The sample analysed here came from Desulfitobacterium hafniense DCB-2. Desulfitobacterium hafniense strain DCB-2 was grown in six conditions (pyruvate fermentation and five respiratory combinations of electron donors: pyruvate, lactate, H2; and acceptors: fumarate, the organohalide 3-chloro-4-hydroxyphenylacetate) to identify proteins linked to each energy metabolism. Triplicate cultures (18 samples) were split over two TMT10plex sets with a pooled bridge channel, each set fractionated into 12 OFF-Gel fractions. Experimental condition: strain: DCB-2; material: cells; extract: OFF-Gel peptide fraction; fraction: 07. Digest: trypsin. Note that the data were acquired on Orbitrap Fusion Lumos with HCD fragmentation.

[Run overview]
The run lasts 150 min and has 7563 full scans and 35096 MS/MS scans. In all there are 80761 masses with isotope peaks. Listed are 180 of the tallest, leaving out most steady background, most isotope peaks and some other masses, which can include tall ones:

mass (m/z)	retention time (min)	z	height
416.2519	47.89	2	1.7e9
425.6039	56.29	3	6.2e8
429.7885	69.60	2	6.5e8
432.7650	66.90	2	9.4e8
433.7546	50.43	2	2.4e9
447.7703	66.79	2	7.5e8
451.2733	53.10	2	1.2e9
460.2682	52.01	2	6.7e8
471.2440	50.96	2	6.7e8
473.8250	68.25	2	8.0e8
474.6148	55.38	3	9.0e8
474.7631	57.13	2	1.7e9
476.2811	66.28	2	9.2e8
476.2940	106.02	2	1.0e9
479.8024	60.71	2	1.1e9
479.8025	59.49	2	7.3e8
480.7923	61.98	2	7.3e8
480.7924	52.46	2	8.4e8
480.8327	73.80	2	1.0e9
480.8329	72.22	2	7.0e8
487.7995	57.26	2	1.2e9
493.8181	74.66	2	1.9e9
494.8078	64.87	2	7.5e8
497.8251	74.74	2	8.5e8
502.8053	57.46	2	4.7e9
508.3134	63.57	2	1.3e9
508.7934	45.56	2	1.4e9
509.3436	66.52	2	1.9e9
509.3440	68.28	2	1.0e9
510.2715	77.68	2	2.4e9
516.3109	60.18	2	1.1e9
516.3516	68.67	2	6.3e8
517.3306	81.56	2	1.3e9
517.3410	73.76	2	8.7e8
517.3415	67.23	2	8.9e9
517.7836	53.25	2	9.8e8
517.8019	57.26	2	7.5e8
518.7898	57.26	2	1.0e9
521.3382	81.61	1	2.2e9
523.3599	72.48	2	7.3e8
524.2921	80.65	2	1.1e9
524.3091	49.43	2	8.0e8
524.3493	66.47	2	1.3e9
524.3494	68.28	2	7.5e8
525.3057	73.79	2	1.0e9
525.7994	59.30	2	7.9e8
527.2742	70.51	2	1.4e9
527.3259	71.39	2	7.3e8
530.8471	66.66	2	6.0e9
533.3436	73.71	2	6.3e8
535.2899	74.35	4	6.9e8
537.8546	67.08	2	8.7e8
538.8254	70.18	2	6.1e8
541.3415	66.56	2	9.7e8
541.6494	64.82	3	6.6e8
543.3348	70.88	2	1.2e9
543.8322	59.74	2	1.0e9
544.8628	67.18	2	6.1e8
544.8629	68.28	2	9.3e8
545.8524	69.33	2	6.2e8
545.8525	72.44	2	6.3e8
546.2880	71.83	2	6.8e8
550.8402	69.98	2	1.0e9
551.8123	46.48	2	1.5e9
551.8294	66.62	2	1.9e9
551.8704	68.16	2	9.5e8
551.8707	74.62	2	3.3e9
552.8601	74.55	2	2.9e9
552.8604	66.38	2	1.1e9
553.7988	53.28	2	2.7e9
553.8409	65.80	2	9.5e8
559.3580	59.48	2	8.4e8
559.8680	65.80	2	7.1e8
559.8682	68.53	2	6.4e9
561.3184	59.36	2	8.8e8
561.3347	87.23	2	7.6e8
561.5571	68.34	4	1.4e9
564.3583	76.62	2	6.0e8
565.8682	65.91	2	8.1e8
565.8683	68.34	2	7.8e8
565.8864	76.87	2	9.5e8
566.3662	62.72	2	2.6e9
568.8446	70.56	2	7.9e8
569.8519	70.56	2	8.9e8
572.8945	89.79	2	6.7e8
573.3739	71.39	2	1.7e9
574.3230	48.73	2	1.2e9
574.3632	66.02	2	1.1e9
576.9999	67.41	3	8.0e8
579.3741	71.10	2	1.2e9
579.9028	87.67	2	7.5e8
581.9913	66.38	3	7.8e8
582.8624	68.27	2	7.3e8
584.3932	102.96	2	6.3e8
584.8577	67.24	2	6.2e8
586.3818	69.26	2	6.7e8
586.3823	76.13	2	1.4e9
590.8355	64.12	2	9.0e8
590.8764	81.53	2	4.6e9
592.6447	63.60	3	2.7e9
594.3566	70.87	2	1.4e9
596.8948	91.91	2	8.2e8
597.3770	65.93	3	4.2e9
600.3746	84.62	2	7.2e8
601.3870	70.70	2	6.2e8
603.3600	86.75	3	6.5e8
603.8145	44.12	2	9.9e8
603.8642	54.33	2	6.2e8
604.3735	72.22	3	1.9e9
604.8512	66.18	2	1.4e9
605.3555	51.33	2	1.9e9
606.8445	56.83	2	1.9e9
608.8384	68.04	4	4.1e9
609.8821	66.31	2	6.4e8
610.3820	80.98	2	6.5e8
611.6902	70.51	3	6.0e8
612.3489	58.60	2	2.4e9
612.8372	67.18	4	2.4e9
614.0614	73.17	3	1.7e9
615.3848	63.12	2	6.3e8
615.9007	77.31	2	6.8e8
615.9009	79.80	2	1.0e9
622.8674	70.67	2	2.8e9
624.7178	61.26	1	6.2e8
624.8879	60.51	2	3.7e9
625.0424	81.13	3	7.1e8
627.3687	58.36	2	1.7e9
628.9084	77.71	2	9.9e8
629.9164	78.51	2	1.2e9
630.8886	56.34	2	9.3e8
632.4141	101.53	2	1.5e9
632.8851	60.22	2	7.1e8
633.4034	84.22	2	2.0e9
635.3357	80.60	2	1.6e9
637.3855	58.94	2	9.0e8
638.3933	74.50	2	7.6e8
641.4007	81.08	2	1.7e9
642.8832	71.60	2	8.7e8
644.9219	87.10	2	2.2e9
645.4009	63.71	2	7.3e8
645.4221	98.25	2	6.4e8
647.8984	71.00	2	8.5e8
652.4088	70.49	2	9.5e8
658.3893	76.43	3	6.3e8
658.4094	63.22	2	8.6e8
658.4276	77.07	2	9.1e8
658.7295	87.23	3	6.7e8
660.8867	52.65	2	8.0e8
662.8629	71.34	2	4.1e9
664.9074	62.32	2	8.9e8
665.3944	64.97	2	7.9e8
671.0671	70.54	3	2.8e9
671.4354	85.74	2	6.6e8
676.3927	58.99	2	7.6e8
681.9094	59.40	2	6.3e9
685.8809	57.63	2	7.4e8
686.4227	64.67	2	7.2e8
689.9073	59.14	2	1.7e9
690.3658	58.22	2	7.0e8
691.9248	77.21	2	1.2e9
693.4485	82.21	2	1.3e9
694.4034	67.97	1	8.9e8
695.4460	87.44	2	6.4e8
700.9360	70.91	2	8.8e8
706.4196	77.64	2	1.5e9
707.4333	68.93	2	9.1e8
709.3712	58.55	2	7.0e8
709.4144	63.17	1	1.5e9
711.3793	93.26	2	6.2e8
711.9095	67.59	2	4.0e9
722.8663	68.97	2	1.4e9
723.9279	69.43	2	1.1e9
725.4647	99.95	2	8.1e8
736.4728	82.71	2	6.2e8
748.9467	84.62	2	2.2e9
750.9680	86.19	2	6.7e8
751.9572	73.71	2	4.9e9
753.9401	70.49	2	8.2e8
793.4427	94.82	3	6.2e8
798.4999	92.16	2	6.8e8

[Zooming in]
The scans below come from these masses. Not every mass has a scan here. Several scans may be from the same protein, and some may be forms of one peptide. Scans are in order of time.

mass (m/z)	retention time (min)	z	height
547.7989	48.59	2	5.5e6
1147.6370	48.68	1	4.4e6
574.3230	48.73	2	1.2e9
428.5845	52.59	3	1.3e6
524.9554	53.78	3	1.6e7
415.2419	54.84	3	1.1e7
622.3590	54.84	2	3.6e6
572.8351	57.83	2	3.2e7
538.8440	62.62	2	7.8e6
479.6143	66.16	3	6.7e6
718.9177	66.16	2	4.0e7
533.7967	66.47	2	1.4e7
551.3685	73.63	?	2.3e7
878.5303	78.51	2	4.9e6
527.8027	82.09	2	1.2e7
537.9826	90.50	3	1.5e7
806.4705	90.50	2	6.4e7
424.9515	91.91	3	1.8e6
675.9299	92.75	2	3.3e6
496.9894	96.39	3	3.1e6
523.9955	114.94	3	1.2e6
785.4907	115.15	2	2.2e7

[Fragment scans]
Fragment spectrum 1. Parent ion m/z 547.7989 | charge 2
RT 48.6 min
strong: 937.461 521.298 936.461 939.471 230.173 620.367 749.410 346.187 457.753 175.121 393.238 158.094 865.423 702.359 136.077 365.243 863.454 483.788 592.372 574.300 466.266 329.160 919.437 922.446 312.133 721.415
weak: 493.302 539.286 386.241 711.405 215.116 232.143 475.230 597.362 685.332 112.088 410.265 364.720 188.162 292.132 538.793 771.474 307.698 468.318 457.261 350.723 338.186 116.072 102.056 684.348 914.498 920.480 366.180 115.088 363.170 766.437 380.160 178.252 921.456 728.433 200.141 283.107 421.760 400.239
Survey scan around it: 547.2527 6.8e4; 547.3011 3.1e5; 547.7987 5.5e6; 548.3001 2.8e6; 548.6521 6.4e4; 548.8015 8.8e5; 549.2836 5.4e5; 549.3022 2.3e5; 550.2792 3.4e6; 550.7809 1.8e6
Plausible peptides:
#1 (+229.16)-YQVENGR (firm)
Protein: Prepilin-type N-terminal cleavage/methylation domain-containing protein (Dhaf_3525, B8FQ82)
Fragment annotation:
175.121  y1
232.143  y2
346.187  y3
475.230  y4
574.300  y5
702.359  y6
393.238  b1
521.298  b2
620.367  b3
749.410  b4
863.454  b5
920.480  b6
158.094  y1-NH3
215.116  y2-NH3
329.160  y3-NH3
684.348  y6-H2O
685.332  y6-NH3
365.243  a1
493.302  a2
592.372  a3
721.415  a4
538.793  precursor-H2O++
539.286  precursor-NH3++
102.056  Imm-E
112.088  Imm-R-NH3
136.077  Imm-Y
230.173  cleaved tag

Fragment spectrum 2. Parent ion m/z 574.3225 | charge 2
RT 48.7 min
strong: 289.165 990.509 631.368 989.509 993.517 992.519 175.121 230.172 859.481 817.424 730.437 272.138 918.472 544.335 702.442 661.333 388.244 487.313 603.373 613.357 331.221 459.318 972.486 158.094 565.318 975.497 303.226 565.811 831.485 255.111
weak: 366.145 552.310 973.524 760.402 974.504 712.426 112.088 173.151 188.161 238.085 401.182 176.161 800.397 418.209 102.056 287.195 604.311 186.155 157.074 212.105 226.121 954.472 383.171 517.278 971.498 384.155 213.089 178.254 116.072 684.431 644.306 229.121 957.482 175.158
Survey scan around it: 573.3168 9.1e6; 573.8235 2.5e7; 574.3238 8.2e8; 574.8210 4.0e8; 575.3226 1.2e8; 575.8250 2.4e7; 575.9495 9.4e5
Plausible peptides:
#1 (+229.16)-TGVGSVENR (firm)
Protein: Preprotein translocase, YajC subunit (Dhaf_3621, B8FQV1)
Fragment annotation:
175.121  y1
289.165  y2
418.209  y3
517.278  y4
604.311  y5
661.333  y6
760.402  y7
817.424  y8
331.221  b1
388.244  b2
487.313  b3
544.335  b4
631.368  b5
730.437  b6
859.481  b7
973.524  b8
158.094  y1-NH3
272.138  y2-NH3
401.182  y3-NH3
644.306  y6-NH3
800.397  y8-NH3
613.357  b5-H2O
712.426  b6-H2O
303.226  a1
459.318  a3
603.373  a5
702.442  a6
831.485  a7
565.318  precursor-H2O++
565.811  precursor-NH3++
229.121  internal-VE
102.056  Imm-E
112.088  Imm-R-NH3
230.172  cleaved tag

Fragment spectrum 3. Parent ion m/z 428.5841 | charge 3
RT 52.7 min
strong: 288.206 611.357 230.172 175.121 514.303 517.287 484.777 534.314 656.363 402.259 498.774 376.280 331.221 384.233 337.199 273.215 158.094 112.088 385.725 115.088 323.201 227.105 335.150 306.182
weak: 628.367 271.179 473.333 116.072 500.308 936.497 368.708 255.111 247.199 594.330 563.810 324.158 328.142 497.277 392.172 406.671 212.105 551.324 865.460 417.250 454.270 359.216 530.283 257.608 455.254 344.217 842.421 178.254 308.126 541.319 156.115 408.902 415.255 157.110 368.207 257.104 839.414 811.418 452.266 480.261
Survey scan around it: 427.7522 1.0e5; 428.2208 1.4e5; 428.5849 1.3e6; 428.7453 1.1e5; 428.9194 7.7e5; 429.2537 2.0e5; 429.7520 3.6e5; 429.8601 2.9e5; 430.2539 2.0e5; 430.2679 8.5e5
Plausible peptides:
#1 (+229.16)-TADRPPELR (firm)
Protein: 2-succinyl-5-enolpyruvyl-6-hydroxy-3-cyclohexene-1-carboxylate synthase (menD, B8FTY8)
Fragment annotation:
175.121  y1
288.206  y2
417.250  y3
514.303  y4
611.357  y5
306.182  y5++
384.233  y6++
331.221  b1
402.259  b2
517.287  b3
337.199  b4++
385.725  b5++
498.774  b7++
157.110  y1-H2O
158.094  y1-NH3
271.179  y2-NH3
497.277  y4-NH3
594.330  y5-NH3
865.460  y7-NH3
936.497  y8-NH3
656.363  b4-NH3
227.105  internal-PE
324.158  internal-PPE
480.261  internal-RPPE
112.088  Imm-R-NH3
230.172  cleaved tag

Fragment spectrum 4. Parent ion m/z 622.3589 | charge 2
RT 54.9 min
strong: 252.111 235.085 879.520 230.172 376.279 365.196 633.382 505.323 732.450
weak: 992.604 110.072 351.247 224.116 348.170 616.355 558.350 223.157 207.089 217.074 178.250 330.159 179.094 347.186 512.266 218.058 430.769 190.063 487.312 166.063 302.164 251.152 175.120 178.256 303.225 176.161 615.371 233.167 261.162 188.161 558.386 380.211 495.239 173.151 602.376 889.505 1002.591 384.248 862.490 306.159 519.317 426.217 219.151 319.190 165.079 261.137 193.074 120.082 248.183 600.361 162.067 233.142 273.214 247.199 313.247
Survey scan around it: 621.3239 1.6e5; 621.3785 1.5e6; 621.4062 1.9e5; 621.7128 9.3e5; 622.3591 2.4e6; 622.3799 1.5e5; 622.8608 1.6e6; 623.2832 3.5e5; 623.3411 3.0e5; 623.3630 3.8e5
Plausible peptides:
#1 NHIFVQEK(+229.16) (firm)
Protein: CRISPR-associated protein, CT1132 family (Dhaf_3938, B8FSG4)
Fragment annotation:
376.279  y1
505.323  y2
633.382  y3
732.450  y4
879.520  y5
992.604  y6
252.111  b2
365.196  b3
512.266  b4
487.312  y2-H2O
615.371  y3-H2O
616.355  y3-NH3
862.490  y5-NH3
235.085  b2-NH3
347.186  b3-H2O
348.170  b3-NH3
495.239  b4-NH3
224.116  a2
223.157  internal-HI-CO
233.167  internal-IF-CO
251.152  internal-HI
261.162  internal-IF
110.072  Imm-H
120.082  Imm-F
230.172  cleaved tag

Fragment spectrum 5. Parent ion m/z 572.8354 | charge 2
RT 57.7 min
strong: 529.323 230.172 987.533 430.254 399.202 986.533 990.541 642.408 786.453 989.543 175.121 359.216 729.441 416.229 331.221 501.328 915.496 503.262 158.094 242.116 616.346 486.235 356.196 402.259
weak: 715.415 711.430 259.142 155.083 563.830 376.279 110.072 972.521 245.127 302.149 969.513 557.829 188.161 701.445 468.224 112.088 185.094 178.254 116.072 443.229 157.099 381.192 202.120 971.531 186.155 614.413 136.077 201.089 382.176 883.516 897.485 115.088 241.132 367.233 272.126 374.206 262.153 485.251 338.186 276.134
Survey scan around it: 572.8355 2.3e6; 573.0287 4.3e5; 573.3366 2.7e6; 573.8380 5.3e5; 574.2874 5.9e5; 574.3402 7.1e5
Plausible peptides:
#1 (+229.16)-EAVISPGSR (firm)
Protein: 2-succinyl-5-enolpyruvyl-6-hydroxy-3-cyclohexene-1-carboxylate synthase (menD, B8FTY8)
Fragment annotation:
175.121  y1
262.153  y2
416.229  y4
503.262  y5
616.346  y6
715.415  y7
786.453  y8
359.216  b1
430.254  b2
529.323  b3
642.408  b4
729.441  b5
883.516  b7
158.094  y1-NH3
245.127  y2-NH3
302.149  y3-NH3
399.202  y4-NH3
485.251  y5-H2O
486.235  y5-NH3
711.430  b5-H2O
331.221  a1
402.259  a2
501.328  a3
614.413  a4
701.445  a5
563.830  precursor-H2O++
155.083  internal-PG
157.099  internal-SP-CO
185.094  internal-SP
242.116  internal-SPG
112.088  Imm-R-NH3
230.172  cleaved tag

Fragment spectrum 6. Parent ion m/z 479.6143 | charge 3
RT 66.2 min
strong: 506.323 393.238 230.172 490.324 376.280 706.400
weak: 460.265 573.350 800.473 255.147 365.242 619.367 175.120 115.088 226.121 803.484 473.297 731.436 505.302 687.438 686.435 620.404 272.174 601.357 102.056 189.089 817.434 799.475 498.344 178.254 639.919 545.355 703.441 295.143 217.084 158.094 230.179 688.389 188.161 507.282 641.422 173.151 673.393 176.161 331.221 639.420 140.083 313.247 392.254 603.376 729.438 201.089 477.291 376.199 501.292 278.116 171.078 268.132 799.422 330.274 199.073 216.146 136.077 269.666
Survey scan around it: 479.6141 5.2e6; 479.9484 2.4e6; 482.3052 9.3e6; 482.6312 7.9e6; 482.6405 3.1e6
Plausible peptides:
#1 (+229.16)-YLPQSENK(+229.16) (firm)
Protein: 2-succinyl-5-enolpyruvyl-6-hydroxy-3-cyclohexene-1-carboxylate synthase (menD, B8FTY8)
Fragment annotation:
376.280  y1
490.324  y2
619.367  y3
706.400  y4
393.238  b1
506.323  b2
603.376  b3
731.436  b4
473.297  y2-NH3
601.357  y3-H2O
688.389  y4-H2O
817.434  y5-NH3
365.242  a1
703.441  a4
189.089  internal-SE-CO
199.073  internal-SE-H2O
217.084  internal-SE
226.121  internal-PQ
102.056  Imm-E
136.077  Imm-Y
230.172  cleaved tag

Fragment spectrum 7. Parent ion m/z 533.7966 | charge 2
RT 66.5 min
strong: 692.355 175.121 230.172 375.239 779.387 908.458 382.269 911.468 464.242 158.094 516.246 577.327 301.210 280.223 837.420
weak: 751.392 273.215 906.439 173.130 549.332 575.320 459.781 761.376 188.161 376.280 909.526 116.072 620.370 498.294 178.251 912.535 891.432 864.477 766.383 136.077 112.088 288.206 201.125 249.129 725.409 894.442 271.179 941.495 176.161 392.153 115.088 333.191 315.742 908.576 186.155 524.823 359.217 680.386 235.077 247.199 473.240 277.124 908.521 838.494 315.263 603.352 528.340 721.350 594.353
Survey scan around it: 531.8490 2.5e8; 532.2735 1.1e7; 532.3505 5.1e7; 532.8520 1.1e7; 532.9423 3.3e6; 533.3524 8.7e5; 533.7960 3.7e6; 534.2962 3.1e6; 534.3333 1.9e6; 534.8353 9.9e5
Plausible peptides:
#1 (+229.16)-AM(+31.99)LDSLR (good)
Protein: Preprotein translocase, YajC subunit (Dhaf_3621, B8FQV1)
Fragment annotation:
175.121  y1
288.206  y2
375.239  y3
603.352  y5
766.383  y6
301.210  b1
464.242  b2
577.327  b3
692.355  b4
779.387  b5
158.094  y1-NH3
271.179  y2-NH3
473.240  y4-NH3
761.376  b5-H2O
273.215  a1
549.332  a3
751.392  a5
173.130  internal-SL-CO
201.125  internal-SL
249.129  internal-M(+31.99)L-CO
277.124  internal-M(+31.99)L
392.153  internal-M(+31.99)LD
112.088  Imm-R-NH3
230.172  cleaved tag

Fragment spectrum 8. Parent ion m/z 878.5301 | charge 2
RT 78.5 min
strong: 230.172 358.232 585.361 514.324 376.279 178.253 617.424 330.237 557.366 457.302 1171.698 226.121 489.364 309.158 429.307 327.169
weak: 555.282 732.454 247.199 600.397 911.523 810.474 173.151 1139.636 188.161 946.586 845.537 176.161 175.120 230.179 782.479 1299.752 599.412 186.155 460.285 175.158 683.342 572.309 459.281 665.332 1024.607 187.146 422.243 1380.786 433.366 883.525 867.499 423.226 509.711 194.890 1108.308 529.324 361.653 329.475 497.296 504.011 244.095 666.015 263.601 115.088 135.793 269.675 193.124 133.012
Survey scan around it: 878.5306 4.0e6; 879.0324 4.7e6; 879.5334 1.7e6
Plausible peptides:
#1 (+229.16)-QVGAPQTIDQIK(+229.16) (firm)
Protein: 2-succinyl-5-enolpyruvyl-6-hydroxy-3-cyclohexene-1-carboxylate synthase (menD, B8FTY8)
Fragment annotation:
376.279  y1
489.364  y2
617.424  y3
732.454  y4
845.537  y5
946.586  y6
1171.698  y8
1299.752  y10
358.232  b1
457.302  b2
514.324  b3
585.361  b4
810.474  b6
911.523  b7
1024.607  b8
1139.636  b9
1380.786  b11
599.412  y3-H2O
600.397  y3-NH3
497.296  b3-NH3
330.237  a1
429.307  a2
557.366  a4
782.479  a6
883.525  a7
226.121  internal-PQ
244.095  internal-DQ
309.158  internal-PQT-H2O
327.169  internal-PQT
555.282  internal-PQTID
683.342  internal-PQTIDQ
230.172  cleaved tag

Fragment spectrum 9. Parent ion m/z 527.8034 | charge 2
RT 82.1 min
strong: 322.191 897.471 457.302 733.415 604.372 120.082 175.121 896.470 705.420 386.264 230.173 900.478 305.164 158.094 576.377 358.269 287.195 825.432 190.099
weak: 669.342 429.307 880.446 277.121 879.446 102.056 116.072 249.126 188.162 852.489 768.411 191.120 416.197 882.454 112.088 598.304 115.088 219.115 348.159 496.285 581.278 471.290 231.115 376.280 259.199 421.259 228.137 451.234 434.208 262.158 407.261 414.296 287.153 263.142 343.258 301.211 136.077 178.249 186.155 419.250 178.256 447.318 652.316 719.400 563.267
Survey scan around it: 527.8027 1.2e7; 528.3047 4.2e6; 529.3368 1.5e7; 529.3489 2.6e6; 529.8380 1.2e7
Plausible peptides:
#1 (+229.16)-GVAFEFR (firm)
Protein: Cytochrome d ubiquinol oxidase, subunit II (Dhaf_1311, B8G249)
Fragment annotation:
175.121  y1
322.191  y2
451.234  y3
598.304  y4
669.342  y5
768.411  y6
287.195  b1
386.264  b2
457.302  b3
604.372  b4
733.415  b5
158.094  y1-NH3
305.164  y2-NH3
434.208  y3-NH3
581.278  y4-NH3
652.316  y5-NH3
259.199  a1
358.269  a2
429.307  a3
576.377  a4
705.420  a5
191.120  internal-AF-CO
219.115  internal-AF
249.126  internal-FE-CO
277.121  internal-FE
348.159  internal-AFE
102.056  Imm-E
112.088  Imm-R-NH3
120.082  Imm-F
230.173  cleaved tag

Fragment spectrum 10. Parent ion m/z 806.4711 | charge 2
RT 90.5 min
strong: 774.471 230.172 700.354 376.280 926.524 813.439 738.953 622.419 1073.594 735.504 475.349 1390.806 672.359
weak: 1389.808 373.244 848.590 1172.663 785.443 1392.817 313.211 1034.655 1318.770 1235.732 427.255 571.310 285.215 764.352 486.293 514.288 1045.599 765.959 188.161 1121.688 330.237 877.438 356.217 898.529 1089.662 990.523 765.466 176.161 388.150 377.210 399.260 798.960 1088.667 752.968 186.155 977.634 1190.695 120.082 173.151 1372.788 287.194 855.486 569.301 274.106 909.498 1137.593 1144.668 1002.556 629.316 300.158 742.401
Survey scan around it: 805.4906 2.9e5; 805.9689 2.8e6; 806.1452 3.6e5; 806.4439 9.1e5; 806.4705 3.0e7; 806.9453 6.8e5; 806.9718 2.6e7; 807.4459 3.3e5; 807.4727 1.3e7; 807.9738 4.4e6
Plausible peptides:
#1 (+229.16)-M(+15.99)NSGEILFVK(+229.16) (firm)
Protein: CRISPR-associated protein, CT1132 family (Dhaf_3938, B8FSG4)
Fragment annotation:
376.280  y1
475.349  y2
622.419  y3
735.504  y4
848.590  y5
977.634  y6
1034.655  y7
1121.688  y8
1235.732  y9
377.210  b1
764.352  b5
877.438  b6
990.523  b7
1137.593  b8
427.255  b2-CH4SO
514.288  b3-CH4SO
571.310  b4-CH4SO
700.354  b5-CH4SO
813.439  b6-CH4SO
926.524  b7-CH4SO
1073.594  b8-CH4SO
1172.663  b9-CH4SO
774.471  precursor-CH4SO++
274.106  internal-SGE
300.158  internal-GEI
388.150  internal-NSGE
120.082  Imm-F
230.172  cleaved tag

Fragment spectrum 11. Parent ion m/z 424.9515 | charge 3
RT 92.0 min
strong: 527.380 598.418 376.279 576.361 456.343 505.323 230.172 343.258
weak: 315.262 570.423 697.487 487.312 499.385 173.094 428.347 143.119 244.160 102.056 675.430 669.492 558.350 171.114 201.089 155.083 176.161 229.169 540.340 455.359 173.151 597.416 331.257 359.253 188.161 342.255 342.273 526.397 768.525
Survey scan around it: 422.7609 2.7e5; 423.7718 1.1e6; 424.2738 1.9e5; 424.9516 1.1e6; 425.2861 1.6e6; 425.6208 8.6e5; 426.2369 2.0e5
Plausible peptides:
#1 (+229.16)-LLAAVAEK(+229.16) (firm)
Protein: CRISPR-associated protein, CT1132 family (Dhaf_3938, B8FSG4)
Fragment annotation:
376.279  y1
505.323  y2
576.361  y3
675.430  y4
343.258  b1
456.343  b2
527.380  b3
598.418  b4
697.487  b5
768.525  b6
359.253  y1-NH3
487.312  y2-H2O
244.160  y2-H2O++
558.350  y3-H2O
315.262  a1
428.347  a2
499.385  a3
570.423  a4
669.492  a5
143.119  internal-AV-CO
171.114  internal-AV
173.094  internal-AE-CO
201.089  internal-AE
102.056  Imm-E
230.172  cleaved tag

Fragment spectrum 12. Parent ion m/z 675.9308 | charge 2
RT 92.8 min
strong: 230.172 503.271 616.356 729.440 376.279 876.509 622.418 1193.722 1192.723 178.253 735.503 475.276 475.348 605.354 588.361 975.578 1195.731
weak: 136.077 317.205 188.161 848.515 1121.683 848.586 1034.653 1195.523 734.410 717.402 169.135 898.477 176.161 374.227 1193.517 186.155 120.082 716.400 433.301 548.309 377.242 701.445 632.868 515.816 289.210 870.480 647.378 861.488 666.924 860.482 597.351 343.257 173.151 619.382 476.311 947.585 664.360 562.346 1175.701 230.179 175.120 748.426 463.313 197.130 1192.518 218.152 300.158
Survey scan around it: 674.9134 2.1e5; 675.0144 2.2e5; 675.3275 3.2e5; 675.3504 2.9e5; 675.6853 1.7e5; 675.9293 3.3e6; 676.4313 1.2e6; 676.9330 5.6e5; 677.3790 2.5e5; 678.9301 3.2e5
Against scan 10, this peptide measures about 261.08 Da lighter. Recurring here: that scan's y1, y2, y3, y4, y5 and y7. Shifted by that mass: scan 10's b5 to 503.271 (b3 here), b6 to 616.356 (b4 here), b7 to 729.440 (b5 here), b8 to 876.509 (b6 here).
Plausible peptides:
#1 (+229.16)-SGEILFVK(+229.16) (firm)
Protein: CRISPR-associated protein, CT1132 family (Dhaf_3938, B8FSG4)
Fragment annotation:
376.279  y1
475.348  y2
622.418  y3
735.503  y4
848.586  y5
1034.653  y7
317.205  b1
374.227  b2
503.271  b3
616.356  b4
729.440  b5
876.509  b6
975.578  b7
289.210  a1
475.276  a3
588.361  a4
701.445  a5
848.515  a6
947.585  a7
666.924  precursor-H2O++
300.158  internal-GEI
120.082  Imm-F
230.172  cleaved tag

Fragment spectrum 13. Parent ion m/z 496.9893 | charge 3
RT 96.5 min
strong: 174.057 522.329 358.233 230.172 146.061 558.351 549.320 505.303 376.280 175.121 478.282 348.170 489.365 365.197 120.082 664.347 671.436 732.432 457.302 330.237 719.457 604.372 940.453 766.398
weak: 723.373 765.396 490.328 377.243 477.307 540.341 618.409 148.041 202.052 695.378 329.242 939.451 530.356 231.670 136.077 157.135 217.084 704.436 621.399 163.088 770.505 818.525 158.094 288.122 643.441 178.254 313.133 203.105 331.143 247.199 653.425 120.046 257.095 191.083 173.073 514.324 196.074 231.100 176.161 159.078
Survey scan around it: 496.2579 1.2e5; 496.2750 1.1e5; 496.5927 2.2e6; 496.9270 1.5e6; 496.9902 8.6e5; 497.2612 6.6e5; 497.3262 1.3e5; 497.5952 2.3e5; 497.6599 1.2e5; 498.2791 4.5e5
Plausible peptides:
#1 (+229.16)-VQTIVTELK(+229.16) (firm)
Protein: Transcription termination/antitermination protein NusA (nusA, B8FR09)
Fragment annotation:
376.280  y1
489.365  y2
618.409  y3
719.457  y4
818.525  y5
329.242  b1
457.302  b2
558.351  b3
671.436  b4
770.505  b5
540.341  b3-H2O
653.425  b4-H2O
530.356  a3
643.441  a4
230.172  cleaved tag

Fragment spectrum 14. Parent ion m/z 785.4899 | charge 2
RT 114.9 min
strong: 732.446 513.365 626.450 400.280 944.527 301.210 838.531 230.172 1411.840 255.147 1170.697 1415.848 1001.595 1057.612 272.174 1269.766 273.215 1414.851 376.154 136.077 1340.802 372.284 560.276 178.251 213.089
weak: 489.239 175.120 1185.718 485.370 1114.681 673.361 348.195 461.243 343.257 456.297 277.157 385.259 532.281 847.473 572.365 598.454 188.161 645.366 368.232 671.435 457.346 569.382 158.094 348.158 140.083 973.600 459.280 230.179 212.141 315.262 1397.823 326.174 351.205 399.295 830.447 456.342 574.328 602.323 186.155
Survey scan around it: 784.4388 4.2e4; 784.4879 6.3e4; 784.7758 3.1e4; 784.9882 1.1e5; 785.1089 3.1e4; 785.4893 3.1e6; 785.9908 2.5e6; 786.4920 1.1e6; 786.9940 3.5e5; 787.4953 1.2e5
Plausible peptides:
#1 (+229.16)-AVLLPDYLALPR (firm)
Protein: Peptidase M22 glycoprotease (Dhaf_1391, B8G2C9)
Fragment annotation:
175.120  y1
272.174  y2
385.259  y3
456.297  y4
569.382  y5
732.446  y6
847.473  y7
944.527  y8
1057.612  y9
1170.697  y10
1269.766  y11
301.210  b1
400.280  b2
513.365  b3
626.450  b4
838.531  b6
1001.595  b7
1114.681  b8
1185.718  b9
158.094  y1-NH3
255.147  y2-NH3
368.232  y3-NH3
830.447  y7-NH3
273.215  a1
372.284  a2
485.370  a3
598.454  a4
973.600  a7
213.089  internal-PD
277.157  internal-YL
326.174  internal-LPD
348.195  internal-YLA
376.154  internal-PDY
489.239  internal-LPDY
560.276  internal-PDYLA
673.361  internal-PDYLAL
136.077  Imm-Y
230.172  cleaved tag

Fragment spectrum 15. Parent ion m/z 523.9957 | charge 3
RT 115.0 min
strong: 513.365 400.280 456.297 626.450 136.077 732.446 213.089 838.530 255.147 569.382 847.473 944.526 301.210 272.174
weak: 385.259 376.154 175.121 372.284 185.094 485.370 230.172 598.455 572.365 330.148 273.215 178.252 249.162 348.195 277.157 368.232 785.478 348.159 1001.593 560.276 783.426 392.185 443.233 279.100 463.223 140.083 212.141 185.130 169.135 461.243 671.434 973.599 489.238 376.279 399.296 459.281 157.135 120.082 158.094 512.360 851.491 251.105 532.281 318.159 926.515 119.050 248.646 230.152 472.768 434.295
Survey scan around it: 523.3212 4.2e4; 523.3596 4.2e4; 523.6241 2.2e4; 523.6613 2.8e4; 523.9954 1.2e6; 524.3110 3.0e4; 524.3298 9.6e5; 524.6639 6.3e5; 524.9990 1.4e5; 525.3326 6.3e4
The same neutral mass as scan 14, at another charge and at about the same time. Shared peaks include that scan's y1, y2, y3, y4, y5, y6, y7 and y8.
Plausible peptides:
#1 (+229.16)-AVLLPDYLALPR (firm)
Protein: Peptidase M22 glycoprotease (Dhaf_1391, B8G2C9)
Fragment annotation:
175.121  y1
272.174  y2
385.259  y3
456.297  y4
569.382  y5
732.446  y6
847.473  y7
944.526  y8
472.768  y8++
301.210  b1
400.280  b2
513.365  b3
626.450  b4
838.530  b6
1001.593  b7
158.094  y1-NH3
255.147  y2-NH3
368.232  y3-NH3
926.515  y8-H2O
273.215  a1
372.284  a2
485.370  a3
598.455  a4
973.599  a7
157.135  internal-LA-CO
185.094  internal-PD-CO
185.130  internal-LA
213.089  internal-PD
249.162  internal-YL-CO
251.105  internal-DY-CO
277.157  internal-YL
279.100  internal-DY
348.195  internal-YLA
376.154  internal-PDY
392.185  internal-DYL
463.223  internal-DYLA
489.238  internal-LPDY
560.276  internal-PDYLA
136.077  Imm-Y
230.172  cleaved tag

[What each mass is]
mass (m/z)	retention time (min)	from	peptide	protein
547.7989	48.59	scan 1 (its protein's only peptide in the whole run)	(+229.16)-YQVENGR	Prepilin-type N-terminal cleavage/methylation domain-containing protein (B8FQ82) (rests on one peptide)
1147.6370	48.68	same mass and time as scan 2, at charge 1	(+229.16)-TGVGSVENR	Preprotein translocase, YajC subunit (B8FQV1)
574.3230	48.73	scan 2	(+229.16)-TGVGSVENR	Preprotein translocase, YajC subunit (B8FQV1)
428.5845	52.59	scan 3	(+229.16)-TADRPPELR	menD
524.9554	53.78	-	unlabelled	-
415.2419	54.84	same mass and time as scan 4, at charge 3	NHIFVQEK(+229.16)	CRISPR-associated protein, CT1132 family (B8FSG4)
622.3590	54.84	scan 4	NHIFVQEK(+229.16)	CRISPR-associated protein, CT1132 family (B8FSG4)
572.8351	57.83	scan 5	(+229.16)-EAVISPGSR	menD
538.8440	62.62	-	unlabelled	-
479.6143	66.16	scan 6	(+229.16)-YLPQSENK(+229.16)	menD
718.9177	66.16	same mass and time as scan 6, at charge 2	(+229.16)-YLPQSENK(+229.16)	menD
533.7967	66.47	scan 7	(+229.16)-AM(+31.99)LDSLR	Preprotein translocase, YajC subunit (B8FQV1)
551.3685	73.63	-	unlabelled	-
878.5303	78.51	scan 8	(+229.16)-QVGAPQTIDQIK(+229.16)	menD
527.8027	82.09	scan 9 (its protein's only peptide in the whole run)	(+229.16)-GVAFEFR	Cytochrome d ubiquinol oxidase, subunit II (B8G249) (rests on one peptide)
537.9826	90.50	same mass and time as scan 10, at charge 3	(+229.16)-M(+15.99)NSGEILFVK(+229.16)	CRISPR-associated protein, CT1132 family (B8FSG4)
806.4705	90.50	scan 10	(+229.16)-M(+15.99)NSGEILFVK(+229.16)	CRISPR-associated protein, CT1132 family (B8FSG4)
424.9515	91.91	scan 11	(+229.16)-LLAAVAEK(+229.16)	CRISPR-associated protein, CT1132 family (B8FSG4)
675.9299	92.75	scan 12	(+229.16)-SGEILFVK(+229.16)	CRISPR-associated protein, CT1132 family (B8FSG4)
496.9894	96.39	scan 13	(+229.16)-VQTIVTELK(+229.16)	nusA
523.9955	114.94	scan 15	(+229.16)-AVLLPDYLALPR	Peptidase M22 glycoprotease (B8G2C9)
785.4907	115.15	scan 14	(+229.16)-AVLLPDYLALPR	Peptidase M22 glycoprotease (B8G2C9)

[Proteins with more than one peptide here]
- Scans 2 and 7: 2 peptides of Preprotein translocase, YajC subunit (Dhaf_3621, B8FQV1). These scans cover residues 36-42 and 80-88 of its 118 residues.
- Scans 3, 5, 6 and 8: 4 peptides of 2-succinyl-5-enolpyruvyl-6-hydroxy-3-cyclohexene-1-carboxylate synthase (menD, B8FTY8). These scans cover residues 19-27, 97-117 and 473-480 of its 550 residues.
- Scans 4, 10, 11 and 12: 4 peptides of CRISPR-associated protein, CT1132 family (Dhaf_3938, B8FSG4). These scans cover residues 1-10, 66-73 and 280-287 of its 316 residues.